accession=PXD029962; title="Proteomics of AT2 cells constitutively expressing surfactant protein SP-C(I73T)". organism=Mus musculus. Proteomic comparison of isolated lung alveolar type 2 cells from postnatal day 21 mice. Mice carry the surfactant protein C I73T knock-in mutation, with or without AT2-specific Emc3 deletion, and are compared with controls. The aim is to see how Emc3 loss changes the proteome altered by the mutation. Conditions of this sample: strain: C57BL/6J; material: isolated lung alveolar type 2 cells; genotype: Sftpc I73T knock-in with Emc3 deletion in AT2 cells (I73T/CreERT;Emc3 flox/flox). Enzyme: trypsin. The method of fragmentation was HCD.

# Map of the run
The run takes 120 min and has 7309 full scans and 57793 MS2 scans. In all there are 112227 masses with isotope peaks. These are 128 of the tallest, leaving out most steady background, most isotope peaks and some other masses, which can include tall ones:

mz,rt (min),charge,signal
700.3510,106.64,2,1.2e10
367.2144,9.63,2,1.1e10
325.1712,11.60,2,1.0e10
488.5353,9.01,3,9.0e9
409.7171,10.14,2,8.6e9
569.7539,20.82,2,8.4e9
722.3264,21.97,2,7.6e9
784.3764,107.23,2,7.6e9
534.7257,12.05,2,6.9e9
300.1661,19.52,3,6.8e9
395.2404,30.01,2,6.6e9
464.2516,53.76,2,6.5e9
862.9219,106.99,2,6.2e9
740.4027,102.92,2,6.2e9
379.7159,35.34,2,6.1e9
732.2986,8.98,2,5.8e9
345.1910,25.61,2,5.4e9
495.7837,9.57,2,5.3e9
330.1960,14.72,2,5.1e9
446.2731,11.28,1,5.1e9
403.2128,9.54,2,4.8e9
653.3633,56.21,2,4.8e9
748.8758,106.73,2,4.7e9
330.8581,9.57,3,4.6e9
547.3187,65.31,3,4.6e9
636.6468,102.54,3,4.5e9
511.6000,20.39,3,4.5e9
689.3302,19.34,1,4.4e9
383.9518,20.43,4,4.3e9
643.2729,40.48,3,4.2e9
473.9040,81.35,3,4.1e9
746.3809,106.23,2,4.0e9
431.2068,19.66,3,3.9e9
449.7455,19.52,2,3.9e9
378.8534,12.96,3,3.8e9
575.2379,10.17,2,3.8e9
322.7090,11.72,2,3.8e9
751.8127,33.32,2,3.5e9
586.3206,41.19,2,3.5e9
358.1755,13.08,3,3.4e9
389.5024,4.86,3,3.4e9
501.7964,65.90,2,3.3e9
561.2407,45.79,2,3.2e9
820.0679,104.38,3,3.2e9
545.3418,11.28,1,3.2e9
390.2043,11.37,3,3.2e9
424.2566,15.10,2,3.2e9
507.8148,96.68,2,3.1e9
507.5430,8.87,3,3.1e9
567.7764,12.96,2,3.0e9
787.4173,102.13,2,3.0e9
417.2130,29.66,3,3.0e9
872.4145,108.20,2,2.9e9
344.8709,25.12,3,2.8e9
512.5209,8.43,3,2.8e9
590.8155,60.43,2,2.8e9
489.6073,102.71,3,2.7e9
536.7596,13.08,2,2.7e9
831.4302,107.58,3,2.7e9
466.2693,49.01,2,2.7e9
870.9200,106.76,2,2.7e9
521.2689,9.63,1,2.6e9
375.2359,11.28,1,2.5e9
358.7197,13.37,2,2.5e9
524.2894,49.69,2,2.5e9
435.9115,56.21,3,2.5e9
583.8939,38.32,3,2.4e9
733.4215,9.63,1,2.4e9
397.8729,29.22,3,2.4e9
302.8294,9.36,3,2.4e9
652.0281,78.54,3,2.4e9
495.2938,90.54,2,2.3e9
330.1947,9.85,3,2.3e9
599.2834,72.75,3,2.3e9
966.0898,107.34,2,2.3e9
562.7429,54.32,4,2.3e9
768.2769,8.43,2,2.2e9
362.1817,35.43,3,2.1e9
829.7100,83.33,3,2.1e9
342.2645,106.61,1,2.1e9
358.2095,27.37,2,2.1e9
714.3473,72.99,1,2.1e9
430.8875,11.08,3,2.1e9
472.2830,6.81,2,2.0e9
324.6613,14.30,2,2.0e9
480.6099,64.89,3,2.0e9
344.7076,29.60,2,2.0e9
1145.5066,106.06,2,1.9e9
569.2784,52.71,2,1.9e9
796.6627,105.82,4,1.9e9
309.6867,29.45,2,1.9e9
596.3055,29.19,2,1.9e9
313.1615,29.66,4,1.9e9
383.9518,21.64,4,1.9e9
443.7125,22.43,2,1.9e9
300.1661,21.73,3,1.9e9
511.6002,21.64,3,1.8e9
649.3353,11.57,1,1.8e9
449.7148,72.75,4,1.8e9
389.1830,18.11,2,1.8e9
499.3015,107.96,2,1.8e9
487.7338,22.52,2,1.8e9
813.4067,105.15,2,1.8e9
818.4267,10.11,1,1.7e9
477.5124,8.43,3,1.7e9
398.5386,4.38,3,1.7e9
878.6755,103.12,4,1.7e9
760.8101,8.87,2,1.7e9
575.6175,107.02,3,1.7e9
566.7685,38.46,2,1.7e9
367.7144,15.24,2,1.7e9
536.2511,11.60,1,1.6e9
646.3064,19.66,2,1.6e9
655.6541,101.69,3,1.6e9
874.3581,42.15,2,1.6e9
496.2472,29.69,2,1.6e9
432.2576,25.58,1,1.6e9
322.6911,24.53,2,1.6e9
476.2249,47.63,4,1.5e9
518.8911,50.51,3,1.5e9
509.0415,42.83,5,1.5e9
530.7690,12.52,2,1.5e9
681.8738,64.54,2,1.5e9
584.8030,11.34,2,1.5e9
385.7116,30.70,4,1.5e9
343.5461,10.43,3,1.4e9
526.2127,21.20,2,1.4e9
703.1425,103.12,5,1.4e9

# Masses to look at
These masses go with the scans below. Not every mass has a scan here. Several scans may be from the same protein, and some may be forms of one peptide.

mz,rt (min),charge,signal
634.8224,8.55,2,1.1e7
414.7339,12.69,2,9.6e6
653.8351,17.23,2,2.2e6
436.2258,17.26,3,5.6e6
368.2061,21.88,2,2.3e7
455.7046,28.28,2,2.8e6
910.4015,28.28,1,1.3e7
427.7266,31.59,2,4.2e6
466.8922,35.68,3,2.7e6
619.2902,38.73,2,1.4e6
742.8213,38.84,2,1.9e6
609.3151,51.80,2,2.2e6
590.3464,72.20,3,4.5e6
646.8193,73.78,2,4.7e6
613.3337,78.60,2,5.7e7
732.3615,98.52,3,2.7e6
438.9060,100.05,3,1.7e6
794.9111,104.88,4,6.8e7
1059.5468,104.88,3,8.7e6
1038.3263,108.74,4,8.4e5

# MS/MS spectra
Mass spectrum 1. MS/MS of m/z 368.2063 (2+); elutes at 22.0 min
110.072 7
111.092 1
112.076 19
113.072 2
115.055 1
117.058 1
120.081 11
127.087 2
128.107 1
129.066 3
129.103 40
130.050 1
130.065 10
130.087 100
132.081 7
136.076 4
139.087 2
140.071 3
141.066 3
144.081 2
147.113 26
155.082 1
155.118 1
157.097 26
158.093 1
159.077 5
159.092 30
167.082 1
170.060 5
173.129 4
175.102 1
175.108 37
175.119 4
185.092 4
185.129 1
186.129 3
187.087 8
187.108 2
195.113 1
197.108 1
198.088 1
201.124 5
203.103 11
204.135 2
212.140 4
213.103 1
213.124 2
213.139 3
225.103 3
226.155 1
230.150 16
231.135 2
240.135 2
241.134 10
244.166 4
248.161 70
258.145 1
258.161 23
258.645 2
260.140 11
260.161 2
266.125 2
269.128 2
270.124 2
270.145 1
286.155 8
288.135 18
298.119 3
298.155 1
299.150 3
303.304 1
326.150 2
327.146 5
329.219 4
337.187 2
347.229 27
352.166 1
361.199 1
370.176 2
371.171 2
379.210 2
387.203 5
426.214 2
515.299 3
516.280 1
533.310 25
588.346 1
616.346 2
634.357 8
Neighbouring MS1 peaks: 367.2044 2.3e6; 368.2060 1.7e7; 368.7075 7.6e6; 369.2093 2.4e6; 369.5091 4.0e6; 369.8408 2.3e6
Candidates: not identified

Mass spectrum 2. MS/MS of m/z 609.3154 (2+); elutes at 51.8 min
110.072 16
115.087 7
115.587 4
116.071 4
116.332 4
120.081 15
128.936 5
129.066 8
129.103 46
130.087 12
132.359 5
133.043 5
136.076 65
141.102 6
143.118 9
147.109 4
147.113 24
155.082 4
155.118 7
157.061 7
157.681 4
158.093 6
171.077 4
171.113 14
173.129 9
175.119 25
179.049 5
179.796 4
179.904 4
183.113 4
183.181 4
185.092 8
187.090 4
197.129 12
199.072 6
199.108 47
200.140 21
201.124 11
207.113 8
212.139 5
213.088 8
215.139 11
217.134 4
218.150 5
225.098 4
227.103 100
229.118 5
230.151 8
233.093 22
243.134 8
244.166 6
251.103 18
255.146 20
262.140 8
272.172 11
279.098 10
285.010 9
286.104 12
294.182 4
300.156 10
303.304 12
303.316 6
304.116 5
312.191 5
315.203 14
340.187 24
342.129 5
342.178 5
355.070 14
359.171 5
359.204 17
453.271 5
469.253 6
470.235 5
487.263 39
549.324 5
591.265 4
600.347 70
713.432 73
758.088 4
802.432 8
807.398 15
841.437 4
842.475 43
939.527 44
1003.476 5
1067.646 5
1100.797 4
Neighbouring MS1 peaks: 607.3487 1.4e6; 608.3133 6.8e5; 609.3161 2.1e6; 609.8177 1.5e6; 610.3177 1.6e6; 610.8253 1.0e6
Candidates:
#1 YDPEIIQSPR, 0.99
From: Copper-transporting ATPase 2 (Atp7b, Q64446)
Peaks accounted for: immonium Y (136.08); y1-NH3 (158.09); y1 (175.12); a2 (251.10); y2-NH3 (255.15); y2 (272.17); b2 (279.10); int PEI (340.19); int DPE (342.13); y3-NH3 (342.18); y3 (359.20); int PEII (453.27); y4-H2O (469.25); y4-NH3 (470.24); y4 (487.26); y5 (600.35); y6 (713.43); y7 (842.48); y8 (939.53)

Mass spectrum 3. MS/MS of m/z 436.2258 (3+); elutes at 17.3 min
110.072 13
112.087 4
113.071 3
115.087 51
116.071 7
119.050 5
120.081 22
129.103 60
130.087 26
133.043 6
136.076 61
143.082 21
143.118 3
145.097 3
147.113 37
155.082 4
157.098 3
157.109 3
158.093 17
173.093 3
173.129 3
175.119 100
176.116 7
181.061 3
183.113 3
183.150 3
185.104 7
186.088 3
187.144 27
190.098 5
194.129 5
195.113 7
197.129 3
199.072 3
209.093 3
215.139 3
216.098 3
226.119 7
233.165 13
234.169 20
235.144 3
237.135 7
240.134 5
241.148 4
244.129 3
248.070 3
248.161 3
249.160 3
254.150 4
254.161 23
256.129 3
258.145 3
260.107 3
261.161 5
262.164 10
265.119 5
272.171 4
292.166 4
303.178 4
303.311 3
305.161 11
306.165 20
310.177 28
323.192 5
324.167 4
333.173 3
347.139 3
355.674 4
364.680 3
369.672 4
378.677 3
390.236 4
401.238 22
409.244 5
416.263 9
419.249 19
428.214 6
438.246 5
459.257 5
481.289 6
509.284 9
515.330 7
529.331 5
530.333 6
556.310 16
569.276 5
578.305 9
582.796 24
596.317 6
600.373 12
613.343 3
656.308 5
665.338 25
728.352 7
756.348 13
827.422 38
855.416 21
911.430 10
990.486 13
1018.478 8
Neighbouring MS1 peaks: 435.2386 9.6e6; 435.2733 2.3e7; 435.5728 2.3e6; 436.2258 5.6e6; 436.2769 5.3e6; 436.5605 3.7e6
Candidates:
#1 AAPRPSASC(cam)VYK, 0.99
From: Vitamin K-dependent gamma-carboxylase (Ggcx, Q9QYC7)
Peaks accounted for: immonium R-NH3 (112.09); a2 (115.09); y1-H2O (129.10); y1-NH3 (130.09); immonium C(cam) (133.04); immonium Y (136.08); b2 (143.08); y1 (147.11); b3 (240.13); int PSA (256.13); y2-H2O (292.17); y2 (310.18); int SC(cam)V (347.14); y3 (409.24); int PRPS (438.25); int PRPSA (509.28); y4 (569.28); y10++ (582.80); int PRPSAS (596.32); y5 (656.31); y8 (911.43)

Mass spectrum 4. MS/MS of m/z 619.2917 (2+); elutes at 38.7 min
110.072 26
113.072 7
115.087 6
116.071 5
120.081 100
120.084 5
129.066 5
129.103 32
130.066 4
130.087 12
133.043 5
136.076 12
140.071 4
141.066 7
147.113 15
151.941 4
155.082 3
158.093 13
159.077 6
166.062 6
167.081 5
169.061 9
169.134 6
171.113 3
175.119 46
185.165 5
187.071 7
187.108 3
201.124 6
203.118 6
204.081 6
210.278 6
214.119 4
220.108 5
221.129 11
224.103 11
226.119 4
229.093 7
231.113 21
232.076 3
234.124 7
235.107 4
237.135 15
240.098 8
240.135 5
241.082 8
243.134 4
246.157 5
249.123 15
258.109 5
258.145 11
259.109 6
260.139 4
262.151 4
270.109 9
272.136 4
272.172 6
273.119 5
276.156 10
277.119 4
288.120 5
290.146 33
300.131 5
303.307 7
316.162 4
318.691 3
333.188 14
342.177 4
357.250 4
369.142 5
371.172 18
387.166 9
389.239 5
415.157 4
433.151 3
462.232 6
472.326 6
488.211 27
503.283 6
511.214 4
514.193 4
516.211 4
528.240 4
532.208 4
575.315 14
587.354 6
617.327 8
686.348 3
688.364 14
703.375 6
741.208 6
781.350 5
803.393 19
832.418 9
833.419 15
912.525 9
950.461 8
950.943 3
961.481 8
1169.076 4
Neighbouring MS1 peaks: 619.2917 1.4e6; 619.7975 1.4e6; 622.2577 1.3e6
Candidates:
#1 EGTFDANNLEK, 0.99
From: Large ribosomal subunit protein mL41 (Mrpl41, Q9CQN7)
Peaks accounted for: immonium F (120.08); y1-H2O (129.10); y1-NH3 (130.09); y1 (147.11); a2 (159.08); b2-H2O (169.06); b2 (187.07); y2-H2O (258.15); b3-H2O (270.11); y2 (276.16); b3 (288.12); int ANN (300.13); int NNL (342.18); y3 (389.24); int DANN (415.16); y4 (503.28); b5-H2O (532.21); y5 (617.33); y6 (688.36); y7 (803.39); y8 (950.46)
Likely co-fragmented peptide: EFQEQLESAR [z=2] - y1 (175.12); y2 (246.16); b2 (277.12); y3 (333.19); y4 (462.23); y5 (575.32); y6 (703.38); y7 (832.42)

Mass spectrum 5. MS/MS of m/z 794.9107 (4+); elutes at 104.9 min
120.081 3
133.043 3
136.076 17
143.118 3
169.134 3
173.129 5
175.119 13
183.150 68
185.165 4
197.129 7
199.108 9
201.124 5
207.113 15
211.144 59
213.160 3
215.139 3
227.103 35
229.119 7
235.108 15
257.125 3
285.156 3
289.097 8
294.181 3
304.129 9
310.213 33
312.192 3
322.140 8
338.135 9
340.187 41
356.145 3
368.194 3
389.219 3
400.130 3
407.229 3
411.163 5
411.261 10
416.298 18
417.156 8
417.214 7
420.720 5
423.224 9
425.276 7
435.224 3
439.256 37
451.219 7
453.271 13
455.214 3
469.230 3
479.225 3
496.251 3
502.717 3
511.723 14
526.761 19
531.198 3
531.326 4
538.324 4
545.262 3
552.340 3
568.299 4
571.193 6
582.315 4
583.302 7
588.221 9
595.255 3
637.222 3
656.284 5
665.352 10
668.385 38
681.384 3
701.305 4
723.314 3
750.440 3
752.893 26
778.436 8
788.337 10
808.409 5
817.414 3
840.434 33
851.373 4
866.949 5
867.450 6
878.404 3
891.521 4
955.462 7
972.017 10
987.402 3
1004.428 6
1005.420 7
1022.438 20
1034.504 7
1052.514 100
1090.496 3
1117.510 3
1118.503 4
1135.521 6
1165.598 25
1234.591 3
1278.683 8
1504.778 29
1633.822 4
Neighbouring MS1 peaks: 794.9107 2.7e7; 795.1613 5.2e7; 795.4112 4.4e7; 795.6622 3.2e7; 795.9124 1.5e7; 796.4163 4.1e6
Candidates:
#1 YASIC(cam)QQNGIVPIVEPEILPDGDHDLKR, 0.99
From: Fructose-bisphosphate aldolase A (Aldoa, P05064) (or a close relative)
Peaks accounted for: immonium C(cam) (133.04); immonium Y (136.08); int VP-CO (169.13); int SI-CO (173.13); y1 (175.12); int PI-CO (183.15); int IV-CO (185.17); int VP (197.13); int EP-CO (199.11); int SI (201.12); a2 (207.11); int PI (211.14); int IV (213.16); int EP (227.10); int VE (229.12); b2 (235.11); int QQ (257.13); int NGI (285.16); int C(cam)Q (289.10); b3-H2O (304.13); int IVP (310.21); b3 (322.14); int EPE-H2O (338.14); int PEI (340.19); int EPE (356.15); a4 (407.23); y3 (416.30); int C(cam)QQ (417.16); b4-H2O (417.21); y7++ (420.72); b4 (435.22); int PIVE (439.26); int PEIL (453.27); int VEPE (455.21); y8-H2O++ (469.23); y9++ (526.76); int C(cam)QQN (531.20); y4 (531.33); y10++ (583.30); b5 (595.26); int PDGDHD (637.22); int PIVEPE (665.35); y5 (668.39); b6 (723.31); y13++ (752.89); y14-H2O++ (808.41); y14++ (817.41); y7 (840.43); b7 (851.37); y15++ (866.95); y15++ isotope (867.45); y8 (955.46); y17++ (972.02); b9-H2O (1004.43); b9-NH3 (1005.42); b9 (1022.44); y9-H2O (1034.50); y9 (1052.51); b10-H2O (1117.51); b10-NH3 (1118.50); b10 (1135.52); y10 (1165.60); b11 (1234.59); y11 (1278.68); y13 (1504.78); y14 (1633.82)

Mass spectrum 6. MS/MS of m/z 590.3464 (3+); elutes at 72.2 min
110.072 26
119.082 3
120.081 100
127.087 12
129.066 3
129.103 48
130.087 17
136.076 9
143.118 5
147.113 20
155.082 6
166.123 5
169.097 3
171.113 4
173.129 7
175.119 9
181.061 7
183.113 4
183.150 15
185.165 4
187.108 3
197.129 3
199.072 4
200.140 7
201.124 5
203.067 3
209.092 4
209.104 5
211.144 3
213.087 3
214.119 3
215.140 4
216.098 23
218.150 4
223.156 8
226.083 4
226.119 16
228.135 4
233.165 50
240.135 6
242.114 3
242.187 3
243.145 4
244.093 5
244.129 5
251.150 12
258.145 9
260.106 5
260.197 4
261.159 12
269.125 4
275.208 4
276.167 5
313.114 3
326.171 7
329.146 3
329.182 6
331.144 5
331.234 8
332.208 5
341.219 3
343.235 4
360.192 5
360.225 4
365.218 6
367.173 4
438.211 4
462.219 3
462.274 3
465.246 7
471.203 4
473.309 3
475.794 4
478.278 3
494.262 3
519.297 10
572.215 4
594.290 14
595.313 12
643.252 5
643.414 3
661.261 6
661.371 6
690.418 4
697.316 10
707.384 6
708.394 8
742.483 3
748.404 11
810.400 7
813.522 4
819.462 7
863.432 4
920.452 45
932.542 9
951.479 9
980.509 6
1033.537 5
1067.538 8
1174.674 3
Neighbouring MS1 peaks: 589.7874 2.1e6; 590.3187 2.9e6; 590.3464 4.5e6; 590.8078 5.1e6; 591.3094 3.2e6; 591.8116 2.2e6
Candidates:
#1 LGPIDVNKLESTNLKK, 0.90
From: Copper-transporting ATPase 2 (Atp7b, Q64446)
Peaks accounted for: y1-H2O (129.10); y1-NH3 (130.09); a2 (143.12); y1 (147.11); b2 (171.11); y2 (275.21); b9++ (475.79); y6 (690.42); y7 (819.46); y8 (932.54); y10 (1174.67)
Likely co-fragmented peptide: ISGLIYEETR [z=2] - y1 (175.12); b2 (201.12); b3 (258.15); y2 (276.17); y5 (697.32); y6 (810.40); y8 (980.51); y9 (1067.54)

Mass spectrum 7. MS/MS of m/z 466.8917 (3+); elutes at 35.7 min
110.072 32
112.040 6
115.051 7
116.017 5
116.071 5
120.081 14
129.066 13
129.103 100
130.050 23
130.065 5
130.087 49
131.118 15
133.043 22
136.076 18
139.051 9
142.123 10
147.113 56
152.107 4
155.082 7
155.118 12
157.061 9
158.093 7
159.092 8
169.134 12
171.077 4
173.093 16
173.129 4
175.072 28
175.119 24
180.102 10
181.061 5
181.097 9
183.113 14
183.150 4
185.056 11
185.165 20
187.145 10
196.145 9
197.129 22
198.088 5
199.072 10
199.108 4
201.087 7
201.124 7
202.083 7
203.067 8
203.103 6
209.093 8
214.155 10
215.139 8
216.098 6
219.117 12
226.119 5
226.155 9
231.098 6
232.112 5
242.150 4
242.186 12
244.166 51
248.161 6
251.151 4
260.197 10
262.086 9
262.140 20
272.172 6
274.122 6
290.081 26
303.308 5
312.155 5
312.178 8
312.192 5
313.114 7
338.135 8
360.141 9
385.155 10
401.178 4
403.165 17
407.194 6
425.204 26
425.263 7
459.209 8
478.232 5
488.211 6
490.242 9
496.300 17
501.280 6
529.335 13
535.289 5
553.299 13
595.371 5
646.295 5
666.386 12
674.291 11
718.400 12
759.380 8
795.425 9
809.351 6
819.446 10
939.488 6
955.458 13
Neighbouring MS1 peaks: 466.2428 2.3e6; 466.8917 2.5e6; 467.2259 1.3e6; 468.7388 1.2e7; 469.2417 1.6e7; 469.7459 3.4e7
Candidates:
#1 DSQIC(cam)ELKYDK, 0.99
From: Mesencephalic astrocyte-derived neurotrophic factor (Manf, Q9CXI5)
Peaks accounted for: y1-H2O (129.10); y1-NH3 (130.09); immonium C(cam) (133.04); immonium Y (136.08); y1 (147.11); a2 (175.07); b2-H2O (185.06); b2 (203.07); y2 (262.14); b3-H2O (313.11); int IC(cam)E-H2O (385.16); int IC(cam)E (403.17); y3-H2O (407.19); y3 (425.20); y7++ (478.23); y4-H2O (535.29); y4 (553.30); y5 (666.39); y6 (795.43); y7 (955.46)

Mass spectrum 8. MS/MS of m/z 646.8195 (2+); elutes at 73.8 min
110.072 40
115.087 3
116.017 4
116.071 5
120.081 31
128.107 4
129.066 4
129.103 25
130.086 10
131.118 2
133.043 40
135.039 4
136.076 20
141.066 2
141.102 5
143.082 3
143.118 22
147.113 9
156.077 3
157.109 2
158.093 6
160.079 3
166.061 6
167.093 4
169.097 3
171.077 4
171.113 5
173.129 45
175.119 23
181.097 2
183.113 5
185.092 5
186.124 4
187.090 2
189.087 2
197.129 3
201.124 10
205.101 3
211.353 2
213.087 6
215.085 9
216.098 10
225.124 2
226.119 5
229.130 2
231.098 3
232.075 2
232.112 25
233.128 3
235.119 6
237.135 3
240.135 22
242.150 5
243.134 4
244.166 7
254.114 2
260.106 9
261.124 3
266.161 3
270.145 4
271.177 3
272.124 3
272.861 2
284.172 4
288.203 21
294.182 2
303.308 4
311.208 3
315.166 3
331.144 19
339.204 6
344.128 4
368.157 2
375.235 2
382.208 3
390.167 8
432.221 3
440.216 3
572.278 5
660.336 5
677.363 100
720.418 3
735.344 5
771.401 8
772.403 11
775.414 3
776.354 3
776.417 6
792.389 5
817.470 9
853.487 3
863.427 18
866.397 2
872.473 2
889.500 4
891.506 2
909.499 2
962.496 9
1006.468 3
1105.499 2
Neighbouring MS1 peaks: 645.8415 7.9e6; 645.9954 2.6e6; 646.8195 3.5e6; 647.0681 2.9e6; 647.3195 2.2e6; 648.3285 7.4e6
Candidates:
#1 GIC(cam)VADPYEIR, 0.99
From: Complement C3 (C3, P01027)
Peaks accounted for: immonium C(cam) (133.04); immonium Y (136.08); a2 (143.12); y1-H2O (157.11); y1-NH3 (158.09); b2 (171.11); y1 (175.12); y2-NH3 (271.18); y2 (288.20); b3 (331.14); int PYE (390.17); y7++ (432.22); y5-NH3 (660.34); y5 (677.36); y6 (792.39); y7 (863.43); y8 (962.50); y9-NH3 (1105.50)

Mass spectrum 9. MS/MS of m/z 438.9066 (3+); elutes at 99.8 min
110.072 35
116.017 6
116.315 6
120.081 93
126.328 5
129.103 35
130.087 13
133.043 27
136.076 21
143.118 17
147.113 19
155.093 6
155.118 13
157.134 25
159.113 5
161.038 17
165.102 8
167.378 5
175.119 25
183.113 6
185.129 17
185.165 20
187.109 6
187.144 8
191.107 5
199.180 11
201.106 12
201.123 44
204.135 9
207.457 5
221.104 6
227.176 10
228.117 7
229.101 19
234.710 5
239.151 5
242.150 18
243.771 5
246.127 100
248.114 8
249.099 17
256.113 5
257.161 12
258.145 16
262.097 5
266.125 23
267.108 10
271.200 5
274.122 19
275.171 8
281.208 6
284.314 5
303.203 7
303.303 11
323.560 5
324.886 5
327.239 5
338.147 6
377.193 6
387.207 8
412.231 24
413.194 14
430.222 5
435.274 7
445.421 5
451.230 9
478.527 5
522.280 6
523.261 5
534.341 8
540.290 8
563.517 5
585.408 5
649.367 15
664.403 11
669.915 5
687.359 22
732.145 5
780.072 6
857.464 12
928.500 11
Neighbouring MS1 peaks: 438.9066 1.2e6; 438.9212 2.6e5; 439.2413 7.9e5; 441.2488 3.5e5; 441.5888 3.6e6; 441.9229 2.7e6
Candidates:
#1 C(cam)LLAGLFQHQK, 0.99
From: Lysophosphatidic acid phosphatase type 6 (Acp6, Q8BP40)
Peaks accounted for: immonium H (110.07); immonium F (120.08); y1-H2O (129.10); y1-NH3 (130.09); a1 (133.04); y1 (147.11); int LAG (242.15); a2 (246.13); b2-H2O (256.11); y2-H2O (257.16); y2-NH3 (258.15); b2 (274.12); y2 (275.17); b3 (387.21); y3 (412.23); int FQH (413.19); y4-H2O (522.28); y4-NH3 (523.26); y4 (540.29); y5 (687.36); y7 (857.46); y8 (928.50)

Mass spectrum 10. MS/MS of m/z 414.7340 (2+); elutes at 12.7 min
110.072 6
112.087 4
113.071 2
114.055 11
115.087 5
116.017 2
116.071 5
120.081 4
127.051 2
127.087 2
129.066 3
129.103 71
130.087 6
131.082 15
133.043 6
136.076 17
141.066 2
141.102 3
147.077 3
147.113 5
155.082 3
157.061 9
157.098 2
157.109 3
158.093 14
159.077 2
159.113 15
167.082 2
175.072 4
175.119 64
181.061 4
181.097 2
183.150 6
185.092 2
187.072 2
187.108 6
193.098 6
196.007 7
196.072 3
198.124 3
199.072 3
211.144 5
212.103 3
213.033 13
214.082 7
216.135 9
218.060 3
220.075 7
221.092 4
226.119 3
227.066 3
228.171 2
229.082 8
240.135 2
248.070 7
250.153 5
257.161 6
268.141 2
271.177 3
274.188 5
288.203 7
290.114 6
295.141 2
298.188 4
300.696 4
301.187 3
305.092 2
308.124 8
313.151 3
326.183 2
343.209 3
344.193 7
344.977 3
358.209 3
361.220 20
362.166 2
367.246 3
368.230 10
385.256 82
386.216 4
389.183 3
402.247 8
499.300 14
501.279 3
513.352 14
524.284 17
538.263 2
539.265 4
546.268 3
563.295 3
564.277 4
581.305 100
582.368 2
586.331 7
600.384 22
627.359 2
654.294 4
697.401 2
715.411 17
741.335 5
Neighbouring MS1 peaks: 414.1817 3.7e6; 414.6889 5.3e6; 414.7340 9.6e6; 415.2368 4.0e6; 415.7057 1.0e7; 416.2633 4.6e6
Candidates:
#1 (ac)-ADSKPLR, 0.99
From: Cysteine sulfinic acid decarboxylase (Csad, Q9DBE0)
Peaks accounted for: immonium R-NH3 (112.09); b1 (114.06); y1-H2O (157.11); y1-NH3 (158.09); y1 (175.12); b2 (229.08); y2-NH3 (271.18); y2 (288.20); y5++ (300.70); y6++ (358.21); y3-H2O (367.25); y3-NH3 (368.23); y3 (385.26); y4 (513.35); y5-H2O (582.37); y5 (600.38); y6-H2O (697.40); y6 (715.41)
Likely co-fragmented peptide: SC(cam)GYSVR [z=2] - b2 (248.07); y2 (274.19); b3 (305.09); y3 (361.22); y4 (524.28); y5 (581.31); y6 (741.34)

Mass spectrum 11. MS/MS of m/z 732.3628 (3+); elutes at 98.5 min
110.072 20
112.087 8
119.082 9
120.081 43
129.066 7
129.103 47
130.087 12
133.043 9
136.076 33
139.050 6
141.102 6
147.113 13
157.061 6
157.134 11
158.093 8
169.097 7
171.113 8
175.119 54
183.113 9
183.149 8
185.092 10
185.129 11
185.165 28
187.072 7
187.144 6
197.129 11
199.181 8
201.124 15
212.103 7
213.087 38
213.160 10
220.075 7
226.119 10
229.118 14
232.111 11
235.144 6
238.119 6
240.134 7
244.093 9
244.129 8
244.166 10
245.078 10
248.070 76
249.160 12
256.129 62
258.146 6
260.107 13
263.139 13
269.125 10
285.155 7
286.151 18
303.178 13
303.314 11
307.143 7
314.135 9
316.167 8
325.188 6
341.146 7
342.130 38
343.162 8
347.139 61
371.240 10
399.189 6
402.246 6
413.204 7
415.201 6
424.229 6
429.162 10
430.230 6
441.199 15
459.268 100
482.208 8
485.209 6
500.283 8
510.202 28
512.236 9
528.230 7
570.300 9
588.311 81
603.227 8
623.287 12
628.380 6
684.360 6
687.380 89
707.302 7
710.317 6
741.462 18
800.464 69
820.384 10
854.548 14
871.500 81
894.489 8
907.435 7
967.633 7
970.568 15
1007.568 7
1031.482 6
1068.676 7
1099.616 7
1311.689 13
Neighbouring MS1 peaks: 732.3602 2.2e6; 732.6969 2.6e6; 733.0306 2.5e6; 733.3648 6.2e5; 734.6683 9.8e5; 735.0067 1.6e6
Candidates:
#1 SC(cam)VYISSSPDEVALVEGVQR, 0.99
From: Phospholipid-transporting ATPase IH (Atp11a, P98197)
Peaks accounted for: immonium R-NH3 (112.09); immonium C(cam) (133.04); immonium Y (136.08); int AL-CO (157.13); y1-NH3 (158.09); int VA (171.11); y1 (175.12); int IS-H2O (183.11); int SP (185.09); int AL (185.13); int LV-CO (185.17); int EG (187.07); int IS (201.12); int PD (213.09); int LV (213.16); a2 (220.08); int EV (229.12); int C(cam)V-CO (232.11); int VY-CO (235.14); int DE (245.08); b2 (248.07); int C(cam)V (260.11); int VY (263.14); int GVQ (285.16); y2-NH3 (286.15); y2 (303.18); int PDE (342.13); b3 (347.14); y3 (402.25); int SPDE (429.16); int PDEV (441.20); y4 (459.27); a4 (482.21); b4 (510.20); int PDEVA (512.24); y5-H2O (570.30); y5 (588.31); b5 (623.29); y6 (687.38); b6 (710.32); y7 (800.46); y8 (871.50); y9 (970.57); y10 (1099.62); y12 (1311.69)

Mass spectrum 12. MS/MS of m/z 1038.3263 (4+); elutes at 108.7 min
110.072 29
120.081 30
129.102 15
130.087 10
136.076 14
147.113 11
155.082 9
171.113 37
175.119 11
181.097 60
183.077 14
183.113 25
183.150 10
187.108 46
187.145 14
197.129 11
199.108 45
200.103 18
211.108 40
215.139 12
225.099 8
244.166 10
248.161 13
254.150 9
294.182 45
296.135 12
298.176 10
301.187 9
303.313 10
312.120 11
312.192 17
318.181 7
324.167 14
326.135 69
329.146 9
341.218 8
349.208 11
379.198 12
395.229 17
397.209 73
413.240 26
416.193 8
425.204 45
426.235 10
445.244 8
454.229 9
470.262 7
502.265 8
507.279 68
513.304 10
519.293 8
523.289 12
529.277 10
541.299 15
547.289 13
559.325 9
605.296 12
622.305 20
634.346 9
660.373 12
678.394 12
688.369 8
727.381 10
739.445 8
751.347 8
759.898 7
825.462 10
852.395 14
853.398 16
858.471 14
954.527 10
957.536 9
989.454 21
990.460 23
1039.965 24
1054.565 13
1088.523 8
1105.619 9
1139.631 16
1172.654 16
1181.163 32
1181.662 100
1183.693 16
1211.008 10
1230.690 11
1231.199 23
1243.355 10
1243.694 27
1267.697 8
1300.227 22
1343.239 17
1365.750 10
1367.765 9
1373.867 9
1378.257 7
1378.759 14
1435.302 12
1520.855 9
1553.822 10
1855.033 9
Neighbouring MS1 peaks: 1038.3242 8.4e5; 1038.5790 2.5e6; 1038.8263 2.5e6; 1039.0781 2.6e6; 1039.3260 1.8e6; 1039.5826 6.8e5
Candidates:
#1 (pyro)-QVDVPTLTGAFGILASHVPTLQVLRPGLVVVHTEDGTTTK, 0.90
From: ATP synthase F(1) complex subunit delta, mitochondrial (Atp5f1d, Q9D3D9)
Peaks accounted for: immonium H (110.07); immonium F (120.08); y1-H2O (129.10); y1-NH3 (130.09); y1 (147.11); a2 (183.11); b2 (211.11); y2 (248.16); int PTL-H2O (294.18); int ASH (296.14); int VPT (298.18); int PTL (312.19); int FGI (318.18); int SHV (324.17); b3 (326.14); int LQV (341.22); y3 (349.21); a4 (397.21); int PTLT (413.24); b4 (425.20); int PTLTG (470.26); y5 (507.28); int PTLTGA (541.30); b6-H2O (605.30); y6 (622.31); y7 (751.35); y8 (852.40); y9 (989.45); y9 isotope (990.46); y10 (1088.52); y22-NH3++ (1172.65); y22++ (1181.16); y23++ (1230.69); y23++ isotope (1231.20); y26++ (1378.26); y26++ isotope (1378.76); b16 (1553.82); y36-NH3++ (1855.03)

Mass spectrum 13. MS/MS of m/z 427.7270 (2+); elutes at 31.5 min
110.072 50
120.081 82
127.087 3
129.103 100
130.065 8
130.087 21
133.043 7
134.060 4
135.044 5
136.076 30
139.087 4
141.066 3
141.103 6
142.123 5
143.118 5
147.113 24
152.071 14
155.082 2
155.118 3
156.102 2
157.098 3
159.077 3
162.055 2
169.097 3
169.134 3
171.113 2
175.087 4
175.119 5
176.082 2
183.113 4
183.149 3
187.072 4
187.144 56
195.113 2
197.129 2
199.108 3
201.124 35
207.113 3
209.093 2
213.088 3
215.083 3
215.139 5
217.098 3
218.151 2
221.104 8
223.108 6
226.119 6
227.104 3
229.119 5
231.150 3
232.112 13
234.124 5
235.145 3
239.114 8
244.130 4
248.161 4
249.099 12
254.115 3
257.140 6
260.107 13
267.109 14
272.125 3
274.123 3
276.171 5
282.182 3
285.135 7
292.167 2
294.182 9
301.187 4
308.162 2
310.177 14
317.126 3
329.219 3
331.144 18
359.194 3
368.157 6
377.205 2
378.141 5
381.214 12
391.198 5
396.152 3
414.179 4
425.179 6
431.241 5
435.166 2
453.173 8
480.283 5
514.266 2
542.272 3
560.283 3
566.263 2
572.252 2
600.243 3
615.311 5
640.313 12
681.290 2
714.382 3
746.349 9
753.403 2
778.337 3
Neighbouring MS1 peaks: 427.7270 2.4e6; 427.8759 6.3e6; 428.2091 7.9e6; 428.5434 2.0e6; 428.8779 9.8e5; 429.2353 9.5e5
Candidates:
#1 TLC(cam)VAYK, 0.99
From: Phospholipid-transporting ATPase IH (Atp11a, P98197)
Peaks accounted for: y1-H2O (129.10); y1-NH3 (130.09); immonium C(cam) (133.04); immonium Y (136.08); y1 (147.11); a2 (187.14); b2-H2O (197.13); b2 (215.14); y2-H2O (292.17); y2 (310.18); int C(cam)VA (331.14); y6++ (377.21); y3 (381.21); y4 (480.28); y5 (640.31); y6 (753.40)

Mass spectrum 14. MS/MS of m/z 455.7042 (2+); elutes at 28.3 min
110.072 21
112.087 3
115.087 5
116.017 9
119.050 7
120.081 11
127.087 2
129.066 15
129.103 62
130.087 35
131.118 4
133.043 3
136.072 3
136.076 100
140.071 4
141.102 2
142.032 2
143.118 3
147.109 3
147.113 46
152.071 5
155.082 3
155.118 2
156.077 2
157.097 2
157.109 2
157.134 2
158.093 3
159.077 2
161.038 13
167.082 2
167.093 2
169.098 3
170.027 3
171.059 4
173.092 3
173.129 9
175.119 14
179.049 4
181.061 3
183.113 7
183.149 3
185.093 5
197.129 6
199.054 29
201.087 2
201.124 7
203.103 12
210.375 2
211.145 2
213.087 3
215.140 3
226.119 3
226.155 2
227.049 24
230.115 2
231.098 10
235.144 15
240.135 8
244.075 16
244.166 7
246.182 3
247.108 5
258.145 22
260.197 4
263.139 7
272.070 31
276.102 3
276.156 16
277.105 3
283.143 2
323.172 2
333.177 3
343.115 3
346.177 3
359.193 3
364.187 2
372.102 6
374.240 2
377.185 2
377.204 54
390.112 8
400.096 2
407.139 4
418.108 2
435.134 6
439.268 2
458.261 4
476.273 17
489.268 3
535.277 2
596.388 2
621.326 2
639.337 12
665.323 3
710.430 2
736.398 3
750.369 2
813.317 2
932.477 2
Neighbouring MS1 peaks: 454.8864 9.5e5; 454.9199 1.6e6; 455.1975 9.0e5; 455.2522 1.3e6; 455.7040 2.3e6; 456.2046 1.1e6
Candidates:
#1 C(cam)Q(-nh3)YVTEK, 0.90
From: Fructose-bisphosphate aldolase A (Aldoa, P05064) (or a close relative)
Peaks accounted for: y1-H2O (129.10); y1-NH3 (130.09); a1 (133.04); immonium Y (136.08); y1 (147.11); int VT-CO (173.13); int VT-H2O (183.11); int VT (201.12); int TE-CO (203.10); int TE-H2O (213.09); int TE (231.10); int YV-CO (235.14); a2 (244.08); y2-H2O (258.15); int YV (263.14); b2 (272.07); y2 (276.16); int YVT-H2O (346.18); y3-H2O (359.19); int YVT (364.19); y3 (377.20); a3 (407.14); b3-NH3 (418.11); b3 (435.13); y4-H2O (458.26); y4 (476.27); y5-H2O (621.33); y5 (639.34); y6 (750.37)

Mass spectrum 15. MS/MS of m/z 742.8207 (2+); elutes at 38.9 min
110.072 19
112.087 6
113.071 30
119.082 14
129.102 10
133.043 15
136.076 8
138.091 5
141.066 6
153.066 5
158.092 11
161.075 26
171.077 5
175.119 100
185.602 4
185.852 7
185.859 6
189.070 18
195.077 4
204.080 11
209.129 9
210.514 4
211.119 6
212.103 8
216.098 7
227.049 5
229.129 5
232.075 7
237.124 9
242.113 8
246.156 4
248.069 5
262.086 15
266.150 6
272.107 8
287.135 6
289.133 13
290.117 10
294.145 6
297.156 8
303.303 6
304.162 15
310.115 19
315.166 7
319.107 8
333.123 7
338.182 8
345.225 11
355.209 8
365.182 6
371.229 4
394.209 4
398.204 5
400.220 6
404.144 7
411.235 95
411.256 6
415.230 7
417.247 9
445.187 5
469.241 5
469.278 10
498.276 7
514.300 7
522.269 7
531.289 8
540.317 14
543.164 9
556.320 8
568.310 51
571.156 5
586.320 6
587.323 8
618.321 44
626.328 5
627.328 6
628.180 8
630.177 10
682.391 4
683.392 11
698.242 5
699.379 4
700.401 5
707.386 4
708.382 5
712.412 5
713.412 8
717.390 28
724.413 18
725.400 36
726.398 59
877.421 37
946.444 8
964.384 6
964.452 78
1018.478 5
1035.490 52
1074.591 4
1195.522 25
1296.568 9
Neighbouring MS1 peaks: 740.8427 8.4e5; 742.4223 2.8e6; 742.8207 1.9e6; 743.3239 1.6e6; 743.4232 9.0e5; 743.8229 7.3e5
Candidates:
#1 GMTC(cam)ASC(cam)VSNIER, 0.99
From: Copper-transporting ATPase 2 (Atp7b, Q64446)
Peaks accounted for: immonium R-NH3 (112.09); immonium C(cam) (133.04); y1-NH3 (158.09); a2 (161.08); y1 (175.12); b2 (189.07); b3-H2O (272.11); y2-NH3 (287.14); b3 (290.12); int SNI-H2O (297.16); y2 (304.16); int SNI (315.17); int C(cam)AS (319.11); int TC(cam)A (333.12); y3-NH3 (400.22); y3 (417.25); y4 (531.29); y5 (618.32); y6-H2O (699.38); y6 (717.39); y7 (877.42); y8-H2O (946.44); y8 (964.45); y9 (1035.49); y10 (1195.52); y11 (1296.57)

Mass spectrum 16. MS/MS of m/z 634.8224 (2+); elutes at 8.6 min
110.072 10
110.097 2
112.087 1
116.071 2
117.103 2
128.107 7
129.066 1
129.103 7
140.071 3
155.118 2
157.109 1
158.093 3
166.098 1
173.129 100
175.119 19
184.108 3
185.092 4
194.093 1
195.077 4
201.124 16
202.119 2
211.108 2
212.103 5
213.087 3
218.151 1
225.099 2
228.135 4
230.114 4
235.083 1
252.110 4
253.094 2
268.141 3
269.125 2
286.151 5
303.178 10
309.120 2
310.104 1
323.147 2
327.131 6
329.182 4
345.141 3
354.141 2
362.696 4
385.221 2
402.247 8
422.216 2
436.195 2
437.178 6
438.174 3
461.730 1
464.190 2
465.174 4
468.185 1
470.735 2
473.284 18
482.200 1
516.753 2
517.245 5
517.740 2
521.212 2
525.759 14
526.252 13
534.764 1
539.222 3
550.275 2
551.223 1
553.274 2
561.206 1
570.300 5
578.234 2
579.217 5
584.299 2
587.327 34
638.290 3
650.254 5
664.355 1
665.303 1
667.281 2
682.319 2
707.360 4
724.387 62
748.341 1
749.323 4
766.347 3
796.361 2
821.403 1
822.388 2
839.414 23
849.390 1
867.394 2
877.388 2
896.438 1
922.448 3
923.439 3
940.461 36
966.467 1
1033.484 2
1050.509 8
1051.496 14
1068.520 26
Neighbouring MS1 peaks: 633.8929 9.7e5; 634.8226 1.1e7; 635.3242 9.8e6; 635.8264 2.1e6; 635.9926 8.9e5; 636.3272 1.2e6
Candidates:
#1 TVQTDHNAVQR, 0.99
From: AP-1 complex subunit gamma-1 (Ap1g1, P22892)
Peaks accounted for: immonium H (110.07); immonium R-NH3 (112.09); y1-H2O (157.11); y1-NH3 (158.09); a2 (173.13); y1 (175.12); b2 (201.12); int QT-CO (202.12); int QT-H2O (212.10); int DH-CO (225.10); int VQ (228.14); int QT (230.11); int HN (252.11); int DH (253.09); y2-NH3 (286.15); y2 (303.18); int HNA (323.15); int QTD-H2O (327.13); b3 (329.18); int QTD (345.14); int TDH (354.14); y6++ (362.70); y3-NH3 (385.22); y3 (402.25); int HNAV (422.22); int DHNA (438.17); y8-H2O++ (461.73); int TDHN (468.19); y8++ (470.74); y4 (473.28); int QTDH (482.20); y9-H2O++ (525.76); y9-NH3++ (526.25); y9++ (534.76); y5-NH3 (570.30); y10++ (584.30); y5 (587.33); b6 (682.32); y6-NH3 (707.36); y6 (724.39); b7 (796.36); y7-H2O (821.40); y7-NH3 (822.39); y7 (839.41); b8-H2O (849.39); b8 (867.39); y8-H2O (922.45); y8-NH3 (923.44); y8 (940.46); b9 (966.47); y9-H2O (1050.51); y9-NH3 (1051.50); y9 (1068.52)

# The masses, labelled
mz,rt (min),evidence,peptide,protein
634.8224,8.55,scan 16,TVQTDHNAVQR,Ap1g1
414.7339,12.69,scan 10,(ac)-ADSKPLR,Csad
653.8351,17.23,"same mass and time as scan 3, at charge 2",AAPRPSASC(cam)VYK,Ggcx
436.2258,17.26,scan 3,AAPRPSASC(cam)VYK,Ggcx
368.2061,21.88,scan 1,unknown,-
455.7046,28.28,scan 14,C(cam)Q(-nh3)YVTEK,Aldoa (or a close relative)
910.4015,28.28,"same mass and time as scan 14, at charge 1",C(cam)Q(-nh3)YVTEK,Aldoa (or a close relative)
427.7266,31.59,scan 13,TLC(cam)VAYK,Atp11a
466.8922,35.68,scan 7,DSQIC(cam)ELKYDK,Manf
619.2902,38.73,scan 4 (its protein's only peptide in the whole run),EGTFDANNLEK,Mrpl41 (rests on one peptide)
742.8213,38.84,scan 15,GMTC(cam)ASC(cam)VSNIER,Atp7b
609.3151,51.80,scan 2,YDPEIIQSPR,Atp7b
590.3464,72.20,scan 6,LGPIDVNKLESTNLKK,Atp7b
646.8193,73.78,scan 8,GIC(cam)VADPYEIR,C3
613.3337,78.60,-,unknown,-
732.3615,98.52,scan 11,SC(cam)VYISSSPDEVALVEGVQR,Atp11a
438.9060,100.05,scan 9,C(cam)LLAGLFQHQK,Acp6
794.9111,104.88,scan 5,YASIC(cam)QQNGIVPIVEPEILPDGDHDLKR,Aldoa (or a close relative)
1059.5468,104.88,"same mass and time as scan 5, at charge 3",YASIC(cam)QQNGIVPIVEPEILPDGDHDLKR,Aldoa (or a close relative)
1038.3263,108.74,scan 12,(pyro)-QVDVPTLTGAFGILASHVPTLQVLRPGLVVVHTEDGTTTK,Atp5f1d

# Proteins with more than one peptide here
- Scans 2, 6 and 15: 3 peptides of Copper-transporting ATPase 2 (Atp7b, Q64446). These scans cover residues 229-244, 498-510 and 534-543 of its 1462 residues.
- Scans 5 and 14: 2 peptides of Fructose-bisphosphate aldolase A (Aldoa, P05064). These scans cover residues 174-208 of its 364 residues. Each could also come from a close relative.
- Scans 11 and 13: 2 peptides of Phospholipid-transporting ATPase IH (Atp11a, P98197). These scans cover residues 503-522 and 610-616 of its 1187 residues.